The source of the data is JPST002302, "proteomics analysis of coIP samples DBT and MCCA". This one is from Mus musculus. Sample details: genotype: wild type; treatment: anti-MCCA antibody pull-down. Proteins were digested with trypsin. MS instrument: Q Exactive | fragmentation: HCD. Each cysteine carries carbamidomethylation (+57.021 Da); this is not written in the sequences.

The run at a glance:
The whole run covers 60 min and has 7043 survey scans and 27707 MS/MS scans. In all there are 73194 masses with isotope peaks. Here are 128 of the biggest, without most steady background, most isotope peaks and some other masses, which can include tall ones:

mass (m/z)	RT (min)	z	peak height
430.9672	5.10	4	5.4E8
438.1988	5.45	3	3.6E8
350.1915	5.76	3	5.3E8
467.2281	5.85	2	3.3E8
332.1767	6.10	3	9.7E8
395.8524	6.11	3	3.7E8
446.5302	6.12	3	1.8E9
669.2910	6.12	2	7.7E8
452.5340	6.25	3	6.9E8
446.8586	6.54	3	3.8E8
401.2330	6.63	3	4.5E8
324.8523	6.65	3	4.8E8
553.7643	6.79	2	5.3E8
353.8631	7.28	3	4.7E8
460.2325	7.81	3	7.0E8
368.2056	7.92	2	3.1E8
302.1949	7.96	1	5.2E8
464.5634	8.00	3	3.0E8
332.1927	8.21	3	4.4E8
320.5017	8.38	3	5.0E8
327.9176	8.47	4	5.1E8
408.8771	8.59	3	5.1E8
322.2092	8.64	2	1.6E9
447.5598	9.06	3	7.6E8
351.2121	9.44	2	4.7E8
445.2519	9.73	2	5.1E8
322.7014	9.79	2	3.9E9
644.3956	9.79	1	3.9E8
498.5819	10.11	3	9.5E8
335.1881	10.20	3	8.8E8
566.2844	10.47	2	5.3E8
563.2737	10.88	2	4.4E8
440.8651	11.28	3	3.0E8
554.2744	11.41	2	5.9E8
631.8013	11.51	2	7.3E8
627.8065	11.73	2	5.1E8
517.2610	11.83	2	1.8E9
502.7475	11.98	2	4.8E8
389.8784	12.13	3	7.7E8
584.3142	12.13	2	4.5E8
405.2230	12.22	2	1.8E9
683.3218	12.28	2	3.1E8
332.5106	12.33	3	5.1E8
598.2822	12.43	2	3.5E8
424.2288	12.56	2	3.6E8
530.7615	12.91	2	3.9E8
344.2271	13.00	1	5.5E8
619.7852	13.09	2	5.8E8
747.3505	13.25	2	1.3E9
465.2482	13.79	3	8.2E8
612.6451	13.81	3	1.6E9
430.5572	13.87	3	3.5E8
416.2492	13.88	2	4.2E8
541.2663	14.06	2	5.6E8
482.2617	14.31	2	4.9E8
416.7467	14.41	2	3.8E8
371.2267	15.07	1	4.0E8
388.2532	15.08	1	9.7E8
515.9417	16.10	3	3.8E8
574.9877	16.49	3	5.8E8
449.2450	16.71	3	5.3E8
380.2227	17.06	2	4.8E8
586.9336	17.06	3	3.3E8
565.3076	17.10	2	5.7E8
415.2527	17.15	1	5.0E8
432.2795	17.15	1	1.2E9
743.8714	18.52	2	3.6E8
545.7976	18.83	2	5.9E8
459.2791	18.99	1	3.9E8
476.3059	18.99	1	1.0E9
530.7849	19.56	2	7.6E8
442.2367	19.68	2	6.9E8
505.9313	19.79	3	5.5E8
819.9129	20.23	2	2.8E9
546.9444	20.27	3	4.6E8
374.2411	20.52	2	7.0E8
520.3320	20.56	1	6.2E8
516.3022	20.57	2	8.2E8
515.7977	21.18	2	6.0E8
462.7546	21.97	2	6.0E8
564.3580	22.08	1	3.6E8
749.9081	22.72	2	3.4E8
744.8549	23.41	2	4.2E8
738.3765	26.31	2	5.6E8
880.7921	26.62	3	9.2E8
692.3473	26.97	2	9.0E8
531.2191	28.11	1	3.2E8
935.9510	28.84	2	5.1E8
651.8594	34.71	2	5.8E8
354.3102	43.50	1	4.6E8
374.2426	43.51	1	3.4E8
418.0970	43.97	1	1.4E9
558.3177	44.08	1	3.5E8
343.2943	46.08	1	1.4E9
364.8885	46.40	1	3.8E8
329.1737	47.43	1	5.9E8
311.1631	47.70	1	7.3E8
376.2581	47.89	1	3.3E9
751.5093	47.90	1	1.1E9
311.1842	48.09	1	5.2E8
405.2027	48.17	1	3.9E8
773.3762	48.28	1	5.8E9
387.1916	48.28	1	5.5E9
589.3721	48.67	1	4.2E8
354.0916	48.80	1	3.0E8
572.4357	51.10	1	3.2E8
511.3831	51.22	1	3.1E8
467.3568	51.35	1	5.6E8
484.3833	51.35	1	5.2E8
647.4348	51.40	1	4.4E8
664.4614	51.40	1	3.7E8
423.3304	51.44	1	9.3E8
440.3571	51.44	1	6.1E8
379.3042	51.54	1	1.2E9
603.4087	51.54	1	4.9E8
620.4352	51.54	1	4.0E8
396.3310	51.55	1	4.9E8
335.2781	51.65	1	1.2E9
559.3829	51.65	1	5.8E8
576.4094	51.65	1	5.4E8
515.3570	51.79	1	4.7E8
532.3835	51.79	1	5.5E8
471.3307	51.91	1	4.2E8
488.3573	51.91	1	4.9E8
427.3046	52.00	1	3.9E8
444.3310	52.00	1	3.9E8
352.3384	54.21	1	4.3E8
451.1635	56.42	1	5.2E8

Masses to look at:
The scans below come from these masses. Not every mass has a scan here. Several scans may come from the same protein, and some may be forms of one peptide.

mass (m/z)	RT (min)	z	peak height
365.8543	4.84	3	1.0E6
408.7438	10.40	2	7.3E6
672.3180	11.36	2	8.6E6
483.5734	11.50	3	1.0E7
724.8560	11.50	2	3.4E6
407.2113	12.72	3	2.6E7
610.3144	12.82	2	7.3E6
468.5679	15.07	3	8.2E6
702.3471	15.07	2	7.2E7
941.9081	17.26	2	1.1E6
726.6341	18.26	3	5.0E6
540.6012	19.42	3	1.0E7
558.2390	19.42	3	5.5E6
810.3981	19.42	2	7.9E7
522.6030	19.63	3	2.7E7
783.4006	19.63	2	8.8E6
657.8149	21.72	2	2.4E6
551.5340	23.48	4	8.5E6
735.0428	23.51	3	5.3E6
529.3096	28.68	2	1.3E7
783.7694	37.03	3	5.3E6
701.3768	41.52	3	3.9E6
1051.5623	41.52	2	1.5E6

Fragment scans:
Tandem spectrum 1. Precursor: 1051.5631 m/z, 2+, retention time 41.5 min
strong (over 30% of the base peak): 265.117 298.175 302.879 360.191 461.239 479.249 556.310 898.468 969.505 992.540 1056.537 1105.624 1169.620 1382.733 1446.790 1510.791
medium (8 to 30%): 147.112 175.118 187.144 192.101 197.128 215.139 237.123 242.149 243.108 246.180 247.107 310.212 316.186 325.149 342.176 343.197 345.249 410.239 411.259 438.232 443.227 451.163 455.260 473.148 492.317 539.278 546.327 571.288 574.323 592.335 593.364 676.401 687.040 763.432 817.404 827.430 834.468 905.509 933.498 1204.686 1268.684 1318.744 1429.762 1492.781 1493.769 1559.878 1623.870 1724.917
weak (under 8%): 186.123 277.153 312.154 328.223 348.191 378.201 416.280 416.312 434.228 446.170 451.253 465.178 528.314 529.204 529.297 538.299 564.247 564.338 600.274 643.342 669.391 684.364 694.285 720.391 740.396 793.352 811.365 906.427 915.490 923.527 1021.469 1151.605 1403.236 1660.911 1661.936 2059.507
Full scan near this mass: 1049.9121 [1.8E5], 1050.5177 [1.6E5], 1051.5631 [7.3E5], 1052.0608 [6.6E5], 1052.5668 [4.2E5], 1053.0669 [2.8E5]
Peak annotations: 147.112 is y1+ | 246.180 is y2+ | 345.249 is y3+ | 492.317 is y4+ | 593.364 is y5+ | 740.396 is y6+ | 827.430 is y7+ | 898.468 is y8+ | 969.505 is y9+ | 1056.537 is y10+ | 1169.620 is y11+ | 1268.684 is y12+ | 1382.733 is y13+ | 1510.791 is y14+ | 1623.870 is y15+ | 1724.917 is y16+ | 265.117 is b2+ | 378.201 is b3+ | 479.249 is b4+ | 592.335 is b5+ | 720.391 is b6+ | 933.498 is b8+ | 328.223 is y3-NH3+ | 676.401 is y6-CH4SO+ | 763.432 is y7-CH4SO+ | 834.468 is y8-CH4SO+ | 992.540 is y10-CH4SO+ | 1105.624 is y11-CH4SO+ | 1151.605 is y11-H2O+ | 1204.686 is y12-CH4SO+ | 1446.790 is y14-CH4SO+ | 1492.781 is y14-H2O+ | 1493.769 is y14-NH3+ | 1559.878 is y15-CH4SO+ | 247.107 is b2-H2O+ | 360.191 is b3-H2O+ | 461.239 is b4-H2O+ | 574.323 is b5-H2O+ | 817.404 is b7-NH3+ | 915.490 is b8-H2O+ | 237.123 is a2+ | 451.253 is a4+ | 564.338 is a5+ | 905.509 is a8+ | 187.144 is int. TL-CO | 197.128 is int. TL-H2O | 215.139 is int. TL | 242.149 is int. IQ | 243.108 is int. QN | 298.175 is int. TLT-H2O | 316.186 is int. TLT | 342.176 is int. QNV | 343.197 is int. TIQ | 348.191 is int. TFV | 455.260 is int. IQNV
Match: YTLTIQNVLSAASM[+15.9949]TFVVK
Probability correct: 99%

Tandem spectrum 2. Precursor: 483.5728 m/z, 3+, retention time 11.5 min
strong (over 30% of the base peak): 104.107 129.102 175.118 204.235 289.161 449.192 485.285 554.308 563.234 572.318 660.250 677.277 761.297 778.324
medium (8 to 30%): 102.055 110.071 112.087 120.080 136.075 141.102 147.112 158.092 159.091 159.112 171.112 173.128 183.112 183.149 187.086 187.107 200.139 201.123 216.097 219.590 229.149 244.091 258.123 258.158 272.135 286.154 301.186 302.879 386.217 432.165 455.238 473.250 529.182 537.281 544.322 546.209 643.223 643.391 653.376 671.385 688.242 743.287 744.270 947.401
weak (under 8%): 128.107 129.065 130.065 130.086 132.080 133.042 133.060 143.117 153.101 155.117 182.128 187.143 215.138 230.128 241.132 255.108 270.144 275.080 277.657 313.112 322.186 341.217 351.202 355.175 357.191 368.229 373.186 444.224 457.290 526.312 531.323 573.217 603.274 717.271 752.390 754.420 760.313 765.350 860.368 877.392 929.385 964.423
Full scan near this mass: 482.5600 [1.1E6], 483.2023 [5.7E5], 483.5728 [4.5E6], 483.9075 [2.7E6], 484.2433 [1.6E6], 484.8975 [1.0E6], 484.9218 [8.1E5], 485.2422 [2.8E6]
Peak annotations: 175.118 is y1+ | 289.161 is y2+ | 449.192 is y3+ | 563.234 is y4+ | 677.277 is y5+ | 778.324 is y6+ | 877.392 is y7+ | 964.423 is y8+ | 200.139 is b2+ | 386.217 is b3+ | 485.285 is b4+ | 572.318 is b5+ | 671.385 is b6+ | 158.092 is y1-NH3+ | 272.135 is y2-NH3+ | 432.165 is y3-NH3+ | 546.209 is y4-NH3+ | 660.250 is y5-NH3+ | 760.313 is y6-H2O+ | 761.297 is y6-NH3+ | 860.368 is y7-NH3+ | 947.401 is y8-NH3+ | 182.128 is b2-H2O+ | 183.112 is b2-NH3+ | 554.308 is b5-H2O+ | 277.657 is b5-H2O++ | 653.376 is b6-H2O+ | 754.420 is b7-H2O+ | 457.290 is a4+ | 544.322 is a5+ | 643.391 is a6+ | 159.112 is int. VS-CO | 173.128 is int. VT-CO | 187.107 is int. VS | 201.123 is int. VT | 216.097 is int. TN | 230.128 is int. AW-CO | 258.123 is int. AW | 258.158 is int. WV-CO | 275.080 is int. NC | 286.154 is int. WV | 355.175 is int. WVS-H2O | 357.191 is int. AWV | 373.186 is int. WVS | 444.224 is int. AWVS | 112.087 is immonium R-NH3 | 133.042 is immonium C(cam) | 159.091 is immonium W
Match: KAWVSVTNNCNR
Probability correct: 99%

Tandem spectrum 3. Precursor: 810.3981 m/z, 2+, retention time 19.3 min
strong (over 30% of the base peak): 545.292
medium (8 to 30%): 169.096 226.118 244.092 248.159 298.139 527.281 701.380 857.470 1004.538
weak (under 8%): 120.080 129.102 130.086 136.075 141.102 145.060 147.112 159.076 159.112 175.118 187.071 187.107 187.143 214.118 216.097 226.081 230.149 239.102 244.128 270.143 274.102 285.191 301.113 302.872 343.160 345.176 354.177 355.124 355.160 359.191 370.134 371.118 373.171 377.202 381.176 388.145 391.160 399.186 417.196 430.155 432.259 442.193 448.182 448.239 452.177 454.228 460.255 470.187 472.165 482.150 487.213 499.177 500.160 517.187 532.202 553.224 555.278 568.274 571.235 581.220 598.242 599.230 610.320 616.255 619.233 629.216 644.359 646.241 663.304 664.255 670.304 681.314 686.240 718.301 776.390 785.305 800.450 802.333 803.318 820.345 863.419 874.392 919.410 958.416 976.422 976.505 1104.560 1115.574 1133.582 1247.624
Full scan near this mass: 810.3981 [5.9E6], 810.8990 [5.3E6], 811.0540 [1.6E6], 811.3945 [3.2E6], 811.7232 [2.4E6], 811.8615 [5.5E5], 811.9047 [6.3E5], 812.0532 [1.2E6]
Peak annotations: 147.112 is y1+ | 248.159 is y2+ | 377.202 is y3+ | 448.239 is y4+ | 545.292 is y5+ | 644.359 is y6+ | 701.380 is y7+ | 800.450 is y8+ | 857.470 is y9+ | 1004.538 is y10+ | 1133.582 is y11+ | 1247.624 is y12+ | 187.107 is b2+ | 244.128 is b3+ | 373.171 is b4+ | 487.213 is b5+ | 616.255 is b6+ | 820.345 is b8+ | 919.410 is b9+ | 129.102 is y1-H2O+ | 130.086 is y1-NH3+ | 230.149 is y2-H2O+ | 359.191 is y3-H2O+ | 527.281 is y5-H2O+ | 1115.574 is y11-H2O+ | 169.096 is b2-H2O+ | 226.118 is b3-H2O+ | 355.160 is b4-H2O+ | 470.187 is b5-NH3+ | 598.242 is b6-H2O+ | 599.230 is b6-NH3+ | 802.333 is b8-H2O+ | 803.318 is b8-NH3+ | 958.416 is b10-H2O+ | 159.112 is a2+ | 345.176 is a4+ | 145.060 is int. SG | 159.076 is int. GE-CO | 187.071 is int. GE | 214.118 is int. GVG | 216.097 is int. EN-CO | 226.081 is int. EN-H2O | 244.092 is int. EN | 274.102 is int. SGE | 298.139 is int. PAE | 301.113 is int. GEN | 388.145 is int. SGEN | 391.160 is int. NEF | 399.186 is int. PAET | 430.155 is int. GENE | 448.182 is int. NEFG | 120.080 is immonium F
Match: VSGENEFGVGVPAETK
Probability correct: 99%

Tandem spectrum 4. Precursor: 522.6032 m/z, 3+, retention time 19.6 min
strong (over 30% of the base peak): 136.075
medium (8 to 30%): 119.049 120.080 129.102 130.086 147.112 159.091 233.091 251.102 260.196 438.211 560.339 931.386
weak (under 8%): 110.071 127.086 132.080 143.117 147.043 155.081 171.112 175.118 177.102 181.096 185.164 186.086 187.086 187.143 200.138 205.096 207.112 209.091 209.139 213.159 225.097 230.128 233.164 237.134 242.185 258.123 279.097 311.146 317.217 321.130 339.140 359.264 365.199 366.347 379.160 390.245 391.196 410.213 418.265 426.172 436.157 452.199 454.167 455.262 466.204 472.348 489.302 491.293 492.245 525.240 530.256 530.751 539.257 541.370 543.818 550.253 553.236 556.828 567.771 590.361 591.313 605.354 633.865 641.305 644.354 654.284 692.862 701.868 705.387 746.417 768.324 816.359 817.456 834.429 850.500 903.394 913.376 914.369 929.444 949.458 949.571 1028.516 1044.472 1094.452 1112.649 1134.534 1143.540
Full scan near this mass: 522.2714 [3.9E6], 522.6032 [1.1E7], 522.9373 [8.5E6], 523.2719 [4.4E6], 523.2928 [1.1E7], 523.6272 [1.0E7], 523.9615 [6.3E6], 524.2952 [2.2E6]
Peak annotations: 147.112 is y1+ | 260.196 is y2+ | 359.264 is y3+ | 472.348 is y4+ | 850.500 is y7+ | 949.571 is y8+ | 543.818 is y9++ | 644.354 is y12++ | 701.868 is y13++ | 279.097 is b2+ | 931.386 is b9+ | 1094.452 is b10+ | 129.102 is y1-H2O+ | 130.086 is y1-NH3+ | 242.185 is y2-H2O+ | 692.862 is y13-H2O++ | 913.376 is b9-H2O+ | 914.369 is b9-NH3+ | 251.102 is a2+ | 903.394 is a9+ | 185.164 is int. IV-CO | 209.139 is int. HV-CO | 213.159 is int. IV | 225.097 is int. SH | 237.134 is int. HV | 339.140 is int. GGSH | 379.160 is int. TNY | 391.196 is int. NYI | 489.302 is int. YIVL | 492.245 is int. TNYI | 110.071 is immonium H | 136.075 is immonium Y
Match: YDGGSHVTNYIVLK
Probability correct: 99%

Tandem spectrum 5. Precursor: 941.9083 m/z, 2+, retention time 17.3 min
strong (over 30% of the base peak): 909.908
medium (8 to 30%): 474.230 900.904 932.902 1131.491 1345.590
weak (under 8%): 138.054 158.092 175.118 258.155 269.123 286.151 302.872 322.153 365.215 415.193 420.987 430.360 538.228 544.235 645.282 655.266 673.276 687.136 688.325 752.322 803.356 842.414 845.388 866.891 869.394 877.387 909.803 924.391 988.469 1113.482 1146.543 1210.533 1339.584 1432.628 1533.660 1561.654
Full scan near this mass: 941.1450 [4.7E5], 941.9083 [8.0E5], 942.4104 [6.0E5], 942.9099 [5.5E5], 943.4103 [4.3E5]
Peak annotations: 175.118 is y1+ | 322.153 is y2+ | 538.228 is y4+ | 752.322 is y6+ | 1113.482 is y9+ | 1210.533 is y10+ | 1339.584 is y11+ | 877.387 is y14++ | 286.151 is b2+ | 415.193 is b3+ | 544.235 is b4+ | 673.276 is b5+ | 869.394 is b7+ | 1131.491 is b9+ | 1345.590 is b11+ | 1432.628 is b12+ | 1561.654 is b13+ | 158.092 is y1-NH3+ | 474.230 is y4-CH4SO+ | 688.325 is y6-CH4SO+ | 803.356 is y7-CH4SO+ | 1146.543 is y10-CH4SO+ | 845.388 is y14-CH4SO++ | 269.123 is b2-NH3+ | 655.266 is b5-H2O+ | 258.155 is a2+ | 645.282 is a5+ | 1533.660 is a13+ | 909.908 is precursor-CH4SO++ | 932.902 is precursor-H2O++
Match: EREEEPVFDVDSEM[+15.9949]R
Probability correct: 99%

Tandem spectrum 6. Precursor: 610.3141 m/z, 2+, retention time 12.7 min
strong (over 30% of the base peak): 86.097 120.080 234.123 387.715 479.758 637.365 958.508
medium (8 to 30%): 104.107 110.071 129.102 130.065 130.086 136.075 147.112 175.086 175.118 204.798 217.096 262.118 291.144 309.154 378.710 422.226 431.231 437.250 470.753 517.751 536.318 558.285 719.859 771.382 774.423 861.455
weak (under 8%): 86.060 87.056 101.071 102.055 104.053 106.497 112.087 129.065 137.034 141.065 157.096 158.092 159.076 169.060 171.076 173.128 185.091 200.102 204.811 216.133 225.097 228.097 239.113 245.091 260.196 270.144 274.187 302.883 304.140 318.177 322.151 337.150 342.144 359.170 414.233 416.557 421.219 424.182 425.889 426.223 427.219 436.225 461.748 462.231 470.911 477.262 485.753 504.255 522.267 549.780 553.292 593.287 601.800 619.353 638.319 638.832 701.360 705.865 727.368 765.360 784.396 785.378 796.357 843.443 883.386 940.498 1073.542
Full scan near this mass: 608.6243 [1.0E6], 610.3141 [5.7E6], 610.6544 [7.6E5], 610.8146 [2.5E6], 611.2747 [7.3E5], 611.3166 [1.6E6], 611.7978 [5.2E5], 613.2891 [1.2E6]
Peak annotations: 175.118 is y1+ | 274.187 is y2+ | 437.250 is y3+ | 536.318 is y4+ | 637.365 is y5+ | 774.423 is y6+ | 387.715 is y6++ | 861.455 is y7+ | 431.231 is y7++ | 958.508 is y8+ | 479.758 is y8++ | 553.292 is y9++ | 262.118 is b2+ | 359.170 is b3+ | 158.092 is y1-NH3+ | 619.353 is y5-H2O+ | 378.710 is y6-H2O++ | 843.443 is y7-H2O+ | 422.226 is y7-H2O++ | 940.498 is y8-H2O+ | 470.753 is y8-H2O++ | 245.091 is b2-NH3+ | 342.144 is b3-NH3+ | 765.360 is b7-H2O+ | 87.056 is a1+ | 234.123 is a2+ | 601.800 is precursor-NH3++ | 157.096 is int. PS-CO | 185.091 is int. PS | 225.097 is int. SH | 239.113 is int. HT | 304.140 is int. PSH-H2O | 322.151 is int. PSH | 522.267 is int. PSHTV | 110.071 is immonium H | 112.087 is immonium R-NH3 | 120.080 is immonium F | 136.075 is immonium Y
Match: NFPSHTVYVR
Probability correct: 99%

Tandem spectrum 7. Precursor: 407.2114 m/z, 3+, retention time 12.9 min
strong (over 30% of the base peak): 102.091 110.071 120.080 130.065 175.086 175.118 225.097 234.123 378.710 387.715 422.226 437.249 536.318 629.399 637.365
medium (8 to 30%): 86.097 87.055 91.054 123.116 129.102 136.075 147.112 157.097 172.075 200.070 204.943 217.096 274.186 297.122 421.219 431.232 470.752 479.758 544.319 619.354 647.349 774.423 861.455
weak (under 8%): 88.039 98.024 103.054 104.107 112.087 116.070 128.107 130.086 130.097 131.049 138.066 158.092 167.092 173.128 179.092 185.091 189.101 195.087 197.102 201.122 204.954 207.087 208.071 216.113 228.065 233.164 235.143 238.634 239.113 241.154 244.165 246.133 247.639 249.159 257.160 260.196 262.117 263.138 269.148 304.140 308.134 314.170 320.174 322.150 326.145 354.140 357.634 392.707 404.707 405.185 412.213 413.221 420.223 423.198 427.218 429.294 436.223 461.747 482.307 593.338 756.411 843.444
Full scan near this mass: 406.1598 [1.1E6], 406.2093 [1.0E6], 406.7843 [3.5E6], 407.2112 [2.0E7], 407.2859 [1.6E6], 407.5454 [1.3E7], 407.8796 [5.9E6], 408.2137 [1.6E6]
Same neutral mass as scan 6, in a different charge state and at about the same time. The peaks in common include that scan's y3+, y4+, y5+, y6+, y6++, y7+, y7++ and y8++.
Peak annotations: 175.118 is y1+ | 274.186 is y2+ | 437.249 is y3+ | 536.318 is y4+ | 637.365 is y5+ | 774.423 is y6+ | 387.715 is y6++ | 861.455 is y7+ | 431.232 is y7++ | 479.758 is y8++ | 320.174 is y8+++ | 262.117 is b2+ | 158.092 is y1-NH3+ | 257.160 is y2-NH3+ | 420.223 is y3-NH3+ | 619.354 is y5-H2O+ | 756.411 is y6-H2O+ | 378.710 is y6-H2O++ | 843.444 is y7-H2O+ | 422.226 is y7-H2O++ | 470.752 is y8-H2O++ | 87.055 is a1+ | 234.123 is a2+ | 157.097 is int. PS-CO | 173.128 is int. TV-CO | 185.091 is int. PS | 197.102 is int. SH-CO | 201.122 is int. TV | 207.087 is int. SH-H2O | 225.097 is int. SH | 235.143 is int. VY-CO | 239.113 is int. HT | 263.138 is int. VY | 304.140 is int. PSH-H2O | 308.134 is int. SHT-H2O | 322.150 is int. PSH | 326.145 is int. SHT | 423.198 is int. PSHT | 110.071 is immonium H | 112.087 is immonium R-NH3 | 120.080 is immonium F | 136.075 is immonium Y
Match: NFPSHTVYVR
Probability correct: 99%

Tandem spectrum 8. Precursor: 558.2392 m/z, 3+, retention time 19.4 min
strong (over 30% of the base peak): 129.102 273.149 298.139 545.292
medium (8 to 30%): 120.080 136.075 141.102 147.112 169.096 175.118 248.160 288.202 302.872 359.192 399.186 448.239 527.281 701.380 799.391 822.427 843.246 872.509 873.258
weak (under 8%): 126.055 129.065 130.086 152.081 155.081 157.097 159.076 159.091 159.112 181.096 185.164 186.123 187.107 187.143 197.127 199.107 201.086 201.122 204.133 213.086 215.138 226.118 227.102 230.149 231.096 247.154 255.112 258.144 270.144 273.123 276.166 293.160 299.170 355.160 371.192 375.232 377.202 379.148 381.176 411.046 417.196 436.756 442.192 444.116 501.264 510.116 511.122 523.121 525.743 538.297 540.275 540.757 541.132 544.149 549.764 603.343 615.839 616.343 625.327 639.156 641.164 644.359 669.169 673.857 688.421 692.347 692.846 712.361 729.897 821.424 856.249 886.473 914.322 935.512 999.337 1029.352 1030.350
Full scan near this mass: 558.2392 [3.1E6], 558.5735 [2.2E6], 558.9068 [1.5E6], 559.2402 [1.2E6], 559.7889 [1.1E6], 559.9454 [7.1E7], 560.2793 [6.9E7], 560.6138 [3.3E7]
Compared with scan 3, the neutral mass is about 52.91 Da heavier. Recurring here: that scan's b2+, y1+, y2+, y3+, y4+, y5+, y6+ and y7+. Shifted by that mass: that scan's b6+ to 669.169, b8+ to 873.258.
Peak annotations: 147.112 is y1+ | 248.160 is y2+ | 377.202 is y3+ | 448.239 is y4+ | 545.292 is y5+ | 273.149 is y5++ | 644.359 is y6+ | 701.380 is y7+ | 187.107 is b2+ | 669.169 is b6+ | 873.258 is b8+ | 1029.352 is b10+ | 129.102 is y1-H2O+ | 130.086 is y1-NH3+ | 230.149 is y2-H2O+ | 359.192 is y3-H2O+ | 527.281 is y5-H2O+ | 169.096 is b2-H2O+ | 226.118 is b3-H2O+ | 159.112 is a2+ | 157.097 is int. GV | 197.127 is int. VP | 201.086 is int. AE | 213.086 is int. ET-H2O | 231.096 is int. ET | 298.139 is int. PAE | 399.186 is int. PAET | 120.080 is immonium F
Match: VSGENEFGVGVPAETK with an iron(III) ion in place of three protons (+52.911 Da) (unlocalised)
Probability correct: 90%

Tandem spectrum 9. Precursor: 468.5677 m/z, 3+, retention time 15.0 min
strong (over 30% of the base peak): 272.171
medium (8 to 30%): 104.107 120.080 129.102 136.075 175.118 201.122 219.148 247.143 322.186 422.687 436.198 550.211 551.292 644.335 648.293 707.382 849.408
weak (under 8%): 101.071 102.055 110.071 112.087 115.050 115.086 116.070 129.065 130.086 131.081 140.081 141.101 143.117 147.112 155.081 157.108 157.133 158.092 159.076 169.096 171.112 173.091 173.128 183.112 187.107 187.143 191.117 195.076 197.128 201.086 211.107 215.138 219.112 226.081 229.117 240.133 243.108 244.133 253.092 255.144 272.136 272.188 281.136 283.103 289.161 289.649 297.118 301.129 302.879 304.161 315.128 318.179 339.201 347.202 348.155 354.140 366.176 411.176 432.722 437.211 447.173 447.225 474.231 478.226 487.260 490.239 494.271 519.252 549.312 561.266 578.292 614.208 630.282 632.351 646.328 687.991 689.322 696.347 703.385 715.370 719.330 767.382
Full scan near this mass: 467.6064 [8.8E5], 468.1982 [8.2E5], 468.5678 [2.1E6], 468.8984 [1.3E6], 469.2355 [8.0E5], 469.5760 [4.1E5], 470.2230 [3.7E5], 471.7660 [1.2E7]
Peak annotations: 175.118 is y1+ | 272.171 is y2+ | 474.231 is y4+ | 644.335 is y6+ | 715.370 is y7+ | 247.143 is b2+ | 318.179 is b3+ | 447.225 is b4+ | 561.266 is b5+ | 689.322 is b6+ | 157.108 is y1-H2O+ | 158.092 is y1-NH3+ | 255.144 is y2-NH3+ | 219.148 is a2+ | 297.118 is int. AEN-H2O | 315.128 is int. AEN | 348.155 is int. FAE | 101.071 is immonium Q | 102.055 is immonium E | 112.087 is immonium R-NH3 | 120.080 is immonium F
Match: VFAENQAGLSDPR
Probability correct: 99%

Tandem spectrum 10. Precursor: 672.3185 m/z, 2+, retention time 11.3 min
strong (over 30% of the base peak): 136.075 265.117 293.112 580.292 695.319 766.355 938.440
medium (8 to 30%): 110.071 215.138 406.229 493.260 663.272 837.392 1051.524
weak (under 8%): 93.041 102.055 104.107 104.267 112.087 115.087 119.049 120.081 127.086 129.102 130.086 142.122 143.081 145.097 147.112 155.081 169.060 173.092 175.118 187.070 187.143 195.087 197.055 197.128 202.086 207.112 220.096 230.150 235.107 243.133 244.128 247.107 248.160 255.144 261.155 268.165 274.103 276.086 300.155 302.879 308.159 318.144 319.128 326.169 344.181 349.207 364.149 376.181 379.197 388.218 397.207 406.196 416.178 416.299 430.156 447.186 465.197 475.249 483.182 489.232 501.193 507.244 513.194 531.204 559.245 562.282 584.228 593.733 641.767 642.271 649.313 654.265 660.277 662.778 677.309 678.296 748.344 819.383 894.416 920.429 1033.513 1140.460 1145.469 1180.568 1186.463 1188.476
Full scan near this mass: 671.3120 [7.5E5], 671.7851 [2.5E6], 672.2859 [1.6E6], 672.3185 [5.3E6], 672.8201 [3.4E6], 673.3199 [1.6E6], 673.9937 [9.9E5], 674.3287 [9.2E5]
Peak annotations: 147.112 is y1+ | 248.160 is y2+ | 349.207 is y3+ | 406.229 is y4+ | 493.260 is y5+ | 580.292 is y6+ | 695.319 is y7+ | 766.355 is y8+ | 837.392 is y9+ | 938.440 is y10+ | 1051.524 is y11+ | 1180.568 is y12+ | 293.112 is b2+ | 406.196 is b3+ | 507.244 is b4+ | 649.313 is b6+ | 129.102 is y1-H2O+ | 130.086 is y1-NH3+ | 230.150 is y2-H2O+ | 388.218 is y4-H2O+ | 475.249 is y5-H2O+ | 562.282 is y6-H2O+ | 677.309 is y7-H2O+ | 678.296 is y7-NH3+ | 748.344 is y8-H2O+ | 819.383 is y9-H2O+ | 920.429 is y10-H2O+ | 1033.513 is y11-H2O+ | 489.232 is b4-H2O+ | 265.117 is a2+ | 115.087 is int. AA-CO | 143.081 is int. AA | 145.097 is int. TA-CO | 155.081 is int. TA-H2O | 173.092 is int. TA | 187.070 is int. AN[+0.9840] | 187.143 is int. IT-CO | 197.128 is int. IT-H2O | 215.138 is int. IT | 243.133 is int. EI | 244.128 is int. TAA | 274.103 is int. AN[+0.9840]S | 326.169 is int. EIT-H2O | 344.181 is int. EIT | 102.055 is immonium E | 136.075 is immonium Y
Match: YEITAAN[+0.9840]SSGTTK
Probability correct: 99%

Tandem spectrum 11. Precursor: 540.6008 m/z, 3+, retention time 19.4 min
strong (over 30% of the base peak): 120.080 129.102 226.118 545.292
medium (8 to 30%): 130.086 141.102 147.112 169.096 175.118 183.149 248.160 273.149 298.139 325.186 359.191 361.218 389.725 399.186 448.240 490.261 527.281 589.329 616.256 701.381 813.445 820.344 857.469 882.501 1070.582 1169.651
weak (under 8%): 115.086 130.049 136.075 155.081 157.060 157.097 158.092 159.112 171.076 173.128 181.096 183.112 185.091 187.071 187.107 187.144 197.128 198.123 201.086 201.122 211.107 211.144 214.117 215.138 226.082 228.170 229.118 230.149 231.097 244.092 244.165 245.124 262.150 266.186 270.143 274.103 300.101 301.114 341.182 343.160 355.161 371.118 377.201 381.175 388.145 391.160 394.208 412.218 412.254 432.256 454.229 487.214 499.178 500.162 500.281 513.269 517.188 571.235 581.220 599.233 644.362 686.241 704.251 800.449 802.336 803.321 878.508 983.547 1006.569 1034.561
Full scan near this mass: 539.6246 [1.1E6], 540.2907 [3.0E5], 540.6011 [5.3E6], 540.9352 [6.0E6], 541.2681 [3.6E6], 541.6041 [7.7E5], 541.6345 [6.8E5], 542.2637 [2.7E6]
The same neutral mass as scan 3, in a different charge state and at about the same time. Recurring here: scan 3's y2+, y3+, y4+, y5+, y6+, y7+, y8+ and y9+.
Peak annotations: 147.112 is y1+ | 248.160 is y2+ | 377.201 is y3+ | 448.240 is y4+ | 545.292 is y5+ | 273.149 is y5++ | 644.362 is y6+ | 701.381 is y7+ | 800.449 is y8+ | 857.469 is y9+ | 187.107 is b2+ | 487.214 is b5+ | 616.256 is b6+ | 820.344 is b8+ | 129.102 is y1-H2O+ | 130.086 is y1-NH3+ | 230.149 is y2-H2O+ | 359.191 is y3-H2O+ | 527.281 is y5-H2O+ | 169.096 is b2-H2O+ | 226.118 is b3-H2O+ | 355.161 is b4-H2O+ | 599.233 is b6-NH3+ | 802.336 is b8-H2O+ | 803.321 is b8-NH3+ | 159.112 is a2+ | 157.097 is int. GV | 187.071 is int. GE | 197.128 is int. VP | 201.086 is int. AE | 214.117 is int. GVG | 226.082 is int. EN-H2O | 231.097 is int. ET | 244.092 is int. EN | 274.103 is int. SGE | 298.139 is int. PAE | 301.114 is int. GEN | 325.186 is int. GVPA | 388.145 is int. SGEN | 391.160 is int. NEF | 399.186 is int. PAET | 120.080 is immonium F
Match: VSGENEFGVGVPAETK
Probability correct: 99%

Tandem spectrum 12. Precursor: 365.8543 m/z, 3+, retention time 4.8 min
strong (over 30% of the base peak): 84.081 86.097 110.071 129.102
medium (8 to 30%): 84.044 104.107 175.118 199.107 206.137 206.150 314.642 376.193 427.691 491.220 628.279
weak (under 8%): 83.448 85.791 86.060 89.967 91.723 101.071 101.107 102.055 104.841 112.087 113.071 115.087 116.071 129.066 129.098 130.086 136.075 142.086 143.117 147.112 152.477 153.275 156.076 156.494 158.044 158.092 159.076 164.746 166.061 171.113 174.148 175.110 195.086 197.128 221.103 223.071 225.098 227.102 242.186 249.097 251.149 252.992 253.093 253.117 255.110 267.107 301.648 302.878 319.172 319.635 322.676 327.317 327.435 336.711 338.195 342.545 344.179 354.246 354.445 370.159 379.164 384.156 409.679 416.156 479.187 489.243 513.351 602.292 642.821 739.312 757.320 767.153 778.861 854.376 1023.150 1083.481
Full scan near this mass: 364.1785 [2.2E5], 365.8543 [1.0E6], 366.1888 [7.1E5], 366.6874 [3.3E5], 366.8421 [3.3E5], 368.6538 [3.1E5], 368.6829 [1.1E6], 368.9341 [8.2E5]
Peak annotations: 175.118 is y1+ | 319.172 is y3+ | 376.193 is y4+ | 491.220 is y5+ | 628.279 is y6+ | 314.642 is y6++ | 757.320 is y7+ | 379.164 is y7++ | 854.376 is y8+ | 427.691 is y8++ | 242.186 is b2+ | 158.092 is y1-NH3+ | 739.312 is y7-H2O+ | 370.159 is y7-H2O++ | 479.187 is int. PEHD | 84.044 is immonium E-H2O | 84.081 is immonium K-NH3 | 86.097 is immonium L/I | 101.107 is immonium K | 102.055 is immonium E | 110.071 is immonium H | 112.087 is immonium R-NH3
Match: LKPEHDGGSR
Probability correct: 99%

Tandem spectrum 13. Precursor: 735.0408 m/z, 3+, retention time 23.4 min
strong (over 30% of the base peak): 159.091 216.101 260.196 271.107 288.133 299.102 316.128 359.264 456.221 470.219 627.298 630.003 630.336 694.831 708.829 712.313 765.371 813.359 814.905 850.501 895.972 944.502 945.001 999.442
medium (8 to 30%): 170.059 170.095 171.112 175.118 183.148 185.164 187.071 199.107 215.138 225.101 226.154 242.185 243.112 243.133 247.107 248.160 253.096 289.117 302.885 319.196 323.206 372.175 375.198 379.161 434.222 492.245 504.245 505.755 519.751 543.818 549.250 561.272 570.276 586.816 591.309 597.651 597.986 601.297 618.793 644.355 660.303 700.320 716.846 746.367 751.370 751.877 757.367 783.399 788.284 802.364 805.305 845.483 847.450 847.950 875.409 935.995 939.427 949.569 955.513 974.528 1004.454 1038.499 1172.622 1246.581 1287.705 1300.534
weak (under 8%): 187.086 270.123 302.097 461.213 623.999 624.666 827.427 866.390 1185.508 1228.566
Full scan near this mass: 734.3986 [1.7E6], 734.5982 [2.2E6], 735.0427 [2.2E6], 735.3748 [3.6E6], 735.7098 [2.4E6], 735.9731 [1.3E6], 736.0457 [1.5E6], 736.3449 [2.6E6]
Against scan 4, the neutral mass is about 637.31 Da heavier. Recurring here: scan 4's y2+, y3+, y7+, y8+, y9++ and y12++.
Peak annotations: 260.196 is y2+ | 359.264 is y3+ | 850.501 is y7+ | 949.569 is y8+ | 543.818 is y9++ | 1287.705 is y12+ | 644.355 is y12++ | 783.399 is y14++ | 847.450 is y15++ | 895.972 is y16++ | 597.651 is y16+++ | 944.502 is y17++ | 630.003 is y17+++ | 316.128 is b2+ | 866.390 is b15++ | 242.185 is y2-H2O+ | 935.995 is y17-NH3++ | 288.133 is a2+ | 323.206 is int. PPK | 379.161 is int. TNY | 492.245 is int. TNYI | 504.245 is int. PKYD | 601.297 is int. PPKYD | 159.091 is immonium W | 597.986 is y16+++ isotope | 630.336 is y17+++ isotope | 847.950 is y15++ isotope | 945.001 is y17++ isotope
Match: WEPPKYDGGSHVTNYIVLK
Probability correct: 99%

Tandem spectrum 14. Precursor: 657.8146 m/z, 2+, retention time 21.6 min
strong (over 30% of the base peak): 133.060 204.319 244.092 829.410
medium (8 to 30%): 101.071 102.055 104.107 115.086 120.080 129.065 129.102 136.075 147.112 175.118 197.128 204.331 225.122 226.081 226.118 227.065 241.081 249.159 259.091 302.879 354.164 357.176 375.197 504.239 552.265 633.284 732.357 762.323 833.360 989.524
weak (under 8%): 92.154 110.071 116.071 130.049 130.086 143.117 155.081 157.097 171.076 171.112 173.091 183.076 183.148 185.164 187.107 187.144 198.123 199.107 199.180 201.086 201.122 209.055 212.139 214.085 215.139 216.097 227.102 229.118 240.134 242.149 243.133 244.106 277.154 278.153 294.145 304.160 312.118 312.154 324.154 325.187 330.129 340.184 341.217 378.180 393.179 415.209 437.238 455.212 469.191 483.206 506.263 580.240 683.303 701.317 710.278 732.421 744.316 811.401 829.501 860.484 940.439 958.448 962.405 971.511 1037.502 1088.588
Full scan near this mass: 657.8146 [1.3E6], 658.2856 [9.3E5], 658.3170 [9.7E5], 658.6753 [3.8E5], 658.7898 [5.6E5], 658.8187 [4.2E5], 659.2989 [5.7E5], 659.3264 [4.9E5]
Peak annotations: 147.112 is y1+ | 278.153 is y2+ | 393.179 is y3+ | 506.263 is y4+ | 732.357 is y6+ | 829.410 is y7+ | 415.209 is y7++ | 958.448 is y8+ | 244.092 is b2+ | 357.176 is b3+ | 129.102 is y1-H2O+ | 130.086 is y1-NH3+ | 811.401 is y7-H2O+ | 940.439 is y8-H2O+ | 226.081 is b2-H2O+ | 227.065 is b2-NH3+ | 469.191 is b4-NH3+ | 216.097 is a2+ | 324.154 is int. EPP | 340.184 is int. LEP | 437.238 is int. LEPP | 455.212 is int. PEID | 552.265 is int. PPEID | 683.303 is int. PPEIDM | 101.071 is immonium Q | 102.055 is immonium E
Match: DQLEPPEIDMK
Probability correct: 99%

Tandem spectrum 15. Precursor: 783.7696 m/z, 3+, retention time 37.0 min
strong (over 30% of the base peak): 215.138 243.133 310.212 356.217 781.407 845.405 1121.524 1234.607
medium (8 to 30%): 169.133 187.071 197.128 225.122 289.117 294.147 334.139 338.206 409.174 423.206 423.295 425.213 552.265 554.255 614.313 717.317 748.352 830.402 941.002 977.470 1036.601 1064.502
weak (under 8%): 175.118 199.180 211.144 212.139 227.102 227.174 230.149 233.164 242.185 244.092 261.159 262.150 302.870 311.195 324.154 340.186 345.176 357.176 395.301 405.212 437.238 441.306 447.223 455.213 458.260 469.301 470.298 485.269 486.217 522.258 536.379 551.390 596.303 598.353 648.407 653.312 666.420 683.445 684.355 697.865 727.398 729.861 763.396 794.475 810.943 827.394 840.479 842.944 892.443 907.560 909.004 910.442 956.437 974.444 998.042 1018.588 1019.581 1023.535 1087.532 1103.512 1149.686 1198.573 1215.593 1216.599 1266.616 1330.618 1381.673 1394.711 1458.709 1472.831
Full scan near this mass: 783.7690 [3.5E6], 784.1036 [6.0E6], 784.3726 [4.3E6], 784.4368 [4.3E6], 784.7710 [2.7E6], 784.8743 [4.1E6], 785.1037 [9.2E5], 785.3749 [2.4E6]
Peak annotations: 294.147 is y2+ | 409.174 is y3+ | 522.258 is y4+ | 748.352 is y6+ | 845.405 is y7+ | 423.206 is y7++ | 974.444 is y8+ | 1087.532 is y9+ | 1215.593 is y10+ | 1330.618 is y11+ | 1458.709 is y12+ | 729.861 is y12++ | 842.944 is y14++ | 941.002 is y16++ | 243.133 is b2+ | 356.217 is b3+ | 469.301 is b4+ | 230.149 is y2-CH4SO+ | 345.176 is y3-CH4SO+ | 458.260 is y4-CH4SO+ | 684.355 is y6-CH4SO+ | 781.407 is y7-CH4SO+ | 827.394 is y7-H2O+ | 956.437 is y8-H2O+ | 1023.535 is y9-CH4SO+ | 1198.573 is y10-NH3+ | 1266.616 is y11-CH4SO+ | 1394.711 is y12-CH4SO+ | 697.865 is y12-CH4SO++ | 810.943 is y14-CH4SO++ | 909.004 is y16-CH4SO++ | 225.122 is b2-H2O+ | 338.206 is b3-H2O+ | 1019.581 is b18-H2O++ | 215.138 is a2+ | 441.306 is a4+ | 310.212 is int. LPV | 324.154 is int. EPP | 340.186 is int. LEP | 357.176 is int. DQL | 423.295 is int. LLPV | 437.238 is int. LEPP | 455.213 is int. PEID | 470.298 is int. LIKD | 485.269 is int. IKDQ | 486.217 is int. DQLE | 551.390 is int. PVLIK | 552.265 is int. PPEID | 666.420 is int. PVLIKD
Match: ELLLPVLIKDQLEPPEIDM[+15.9949]K
Probability correct: 99%
Likely also present: DAFLGSFLYEYSR (2+), giving 175.118 is y1+ | 187.071 is b2+ | 262.150 is y2+ | 334.139 is b3+ | 425.213 is y3+ | 447.223 is b4+ | 554.255 is y4+ | 717.317 is y5+ | 830.402 is y6+ | 977.470 is y7+ | 1064.502 is y8+ | 1121.524 is y9+ | 1234.607 is y10+ | 1381.673 is y11+

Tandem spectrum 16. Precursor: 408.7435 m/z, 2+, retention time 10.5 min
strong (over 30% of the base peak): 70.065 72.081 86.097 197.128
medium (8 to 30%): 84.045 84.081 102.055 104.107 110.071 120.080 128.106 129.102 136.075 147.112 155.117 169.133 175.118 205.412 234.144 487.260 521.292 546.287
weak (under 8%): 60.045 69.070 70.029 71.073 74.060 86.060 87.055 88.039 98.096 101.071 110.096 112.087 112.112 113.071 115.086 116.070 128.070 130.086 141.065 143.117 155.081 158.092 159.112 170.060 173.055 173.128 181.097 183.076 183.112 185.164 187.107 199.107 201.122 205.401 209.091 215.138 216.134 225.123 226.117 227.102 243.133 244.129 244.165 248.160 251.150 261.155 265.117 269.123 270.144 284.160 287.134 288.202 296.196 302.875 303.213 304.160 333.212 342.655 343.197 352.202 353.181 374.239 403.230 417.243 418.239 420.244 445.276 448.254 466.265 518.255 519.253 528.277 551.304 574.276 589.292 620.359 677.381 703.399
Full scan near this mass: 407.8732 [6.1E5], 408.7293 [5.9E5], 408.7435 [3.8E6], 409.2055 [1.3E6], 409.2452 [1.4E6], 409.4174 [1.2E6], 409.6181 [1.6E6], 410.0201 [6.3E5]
Peak annotations: 147.112 is y1+ | 234.144 is y2+ | 333.212 is y3+ | 420.244 is y4+ | 521.292 is y5+ | 620.359 is y6+ | 677.381 is y7+ | 197.128 is b2+ | 296.196 is b3+ | 129.102 is y1-H2O+ | 130.086 is y1-NH3+ | 216.134 is y2-H2O+ | 466.265 is b5-H2O+ | 112.112 is a1+ | 169.133 is a2+ | 60.045 is immonium S | 72.081 is immonium V | 74.060 is immonium T | 84.081 is immonium K-NH3 | 86.097 is immonium L/I
Match: [+26.0157]-LGVTSVSK
Probability correct: 80%
Lower-ranked matches: another sequence or form 20%

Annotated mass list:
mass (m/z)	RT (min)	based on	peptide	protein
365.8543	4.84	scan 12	LKPEHDGGSR	Ttn
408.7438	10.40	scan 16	[+26.0157]-LGVTSVSK (uncertain)	Ttn, if the peptide is right
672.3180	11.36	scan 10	YEITAAN[+0.9840]SSGTTK	Ttn
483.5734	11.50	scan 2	KAWVSVTNNCNR	Ttn
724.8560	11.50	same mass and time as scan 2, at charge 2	KAWVSVTNNCNR	Ttn
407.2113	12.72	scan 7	NFPSHTVYVR	Ttn
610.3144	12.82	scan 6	NFPSHTVYVR	Ttn
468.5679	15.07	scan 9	VFAENQAGLSDPR	Ttn
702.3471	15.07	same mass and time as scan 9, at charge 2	VFAENQAGLSDPR	Ttn
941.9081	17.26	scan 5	EREEEPVFDVDSEM[+15.9949]R	Ttn
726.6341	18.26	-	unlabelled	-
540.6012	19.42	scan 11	VSGENEFGVGVPAETK	Ttn
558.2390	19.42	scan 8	VSGENEFGVGVPAETK + an iron(III) ion in place of three protons (+52.911 Da) (site open)	Ttn
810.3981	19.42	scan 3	VSGENEFGVGVPAETK	Ttn
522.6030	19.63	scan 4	YDGGSHVTNYIVLK	Ttn
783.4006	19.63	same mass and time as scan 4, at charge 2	YDGGSHVTNYIVLK	Ttn
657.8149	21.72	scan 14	DQLEPPEIDMK	Ttn
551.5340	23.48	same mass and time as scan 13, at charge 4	WEPPKYDGGSHVTNYIVLK	Ttn
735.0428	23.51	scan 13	WEPPKYDGGSHVTNYIVLK	Ttn
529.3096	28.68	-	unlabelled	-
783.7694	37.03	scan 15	ELLLPVLIKDQLEPPEIDM[+15.9949]K	Ttn
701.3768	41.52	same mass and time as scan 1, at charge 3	YTLTIQNVLSAASM[+15.9949]TFVVK	Ttn
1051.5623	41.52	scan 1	YTLTIQNVLSAASM[+15.9949]TFVVK	Ttn

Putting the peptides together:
- Scans 1, 2, 3, 4, 5, 6, 7, 8, 9, 10, 11, 12, 13, 14 and 15: 12 peptides of Titin (Ttn, A2ASS6). These scans cover residues 27968-27982, 28044-28062, 28111-28122, 28140-28155, 28185-28194, 28236-28278, 28336-28348 and 28380-28398 of its 35213 residues. Scan 16 may belong here too.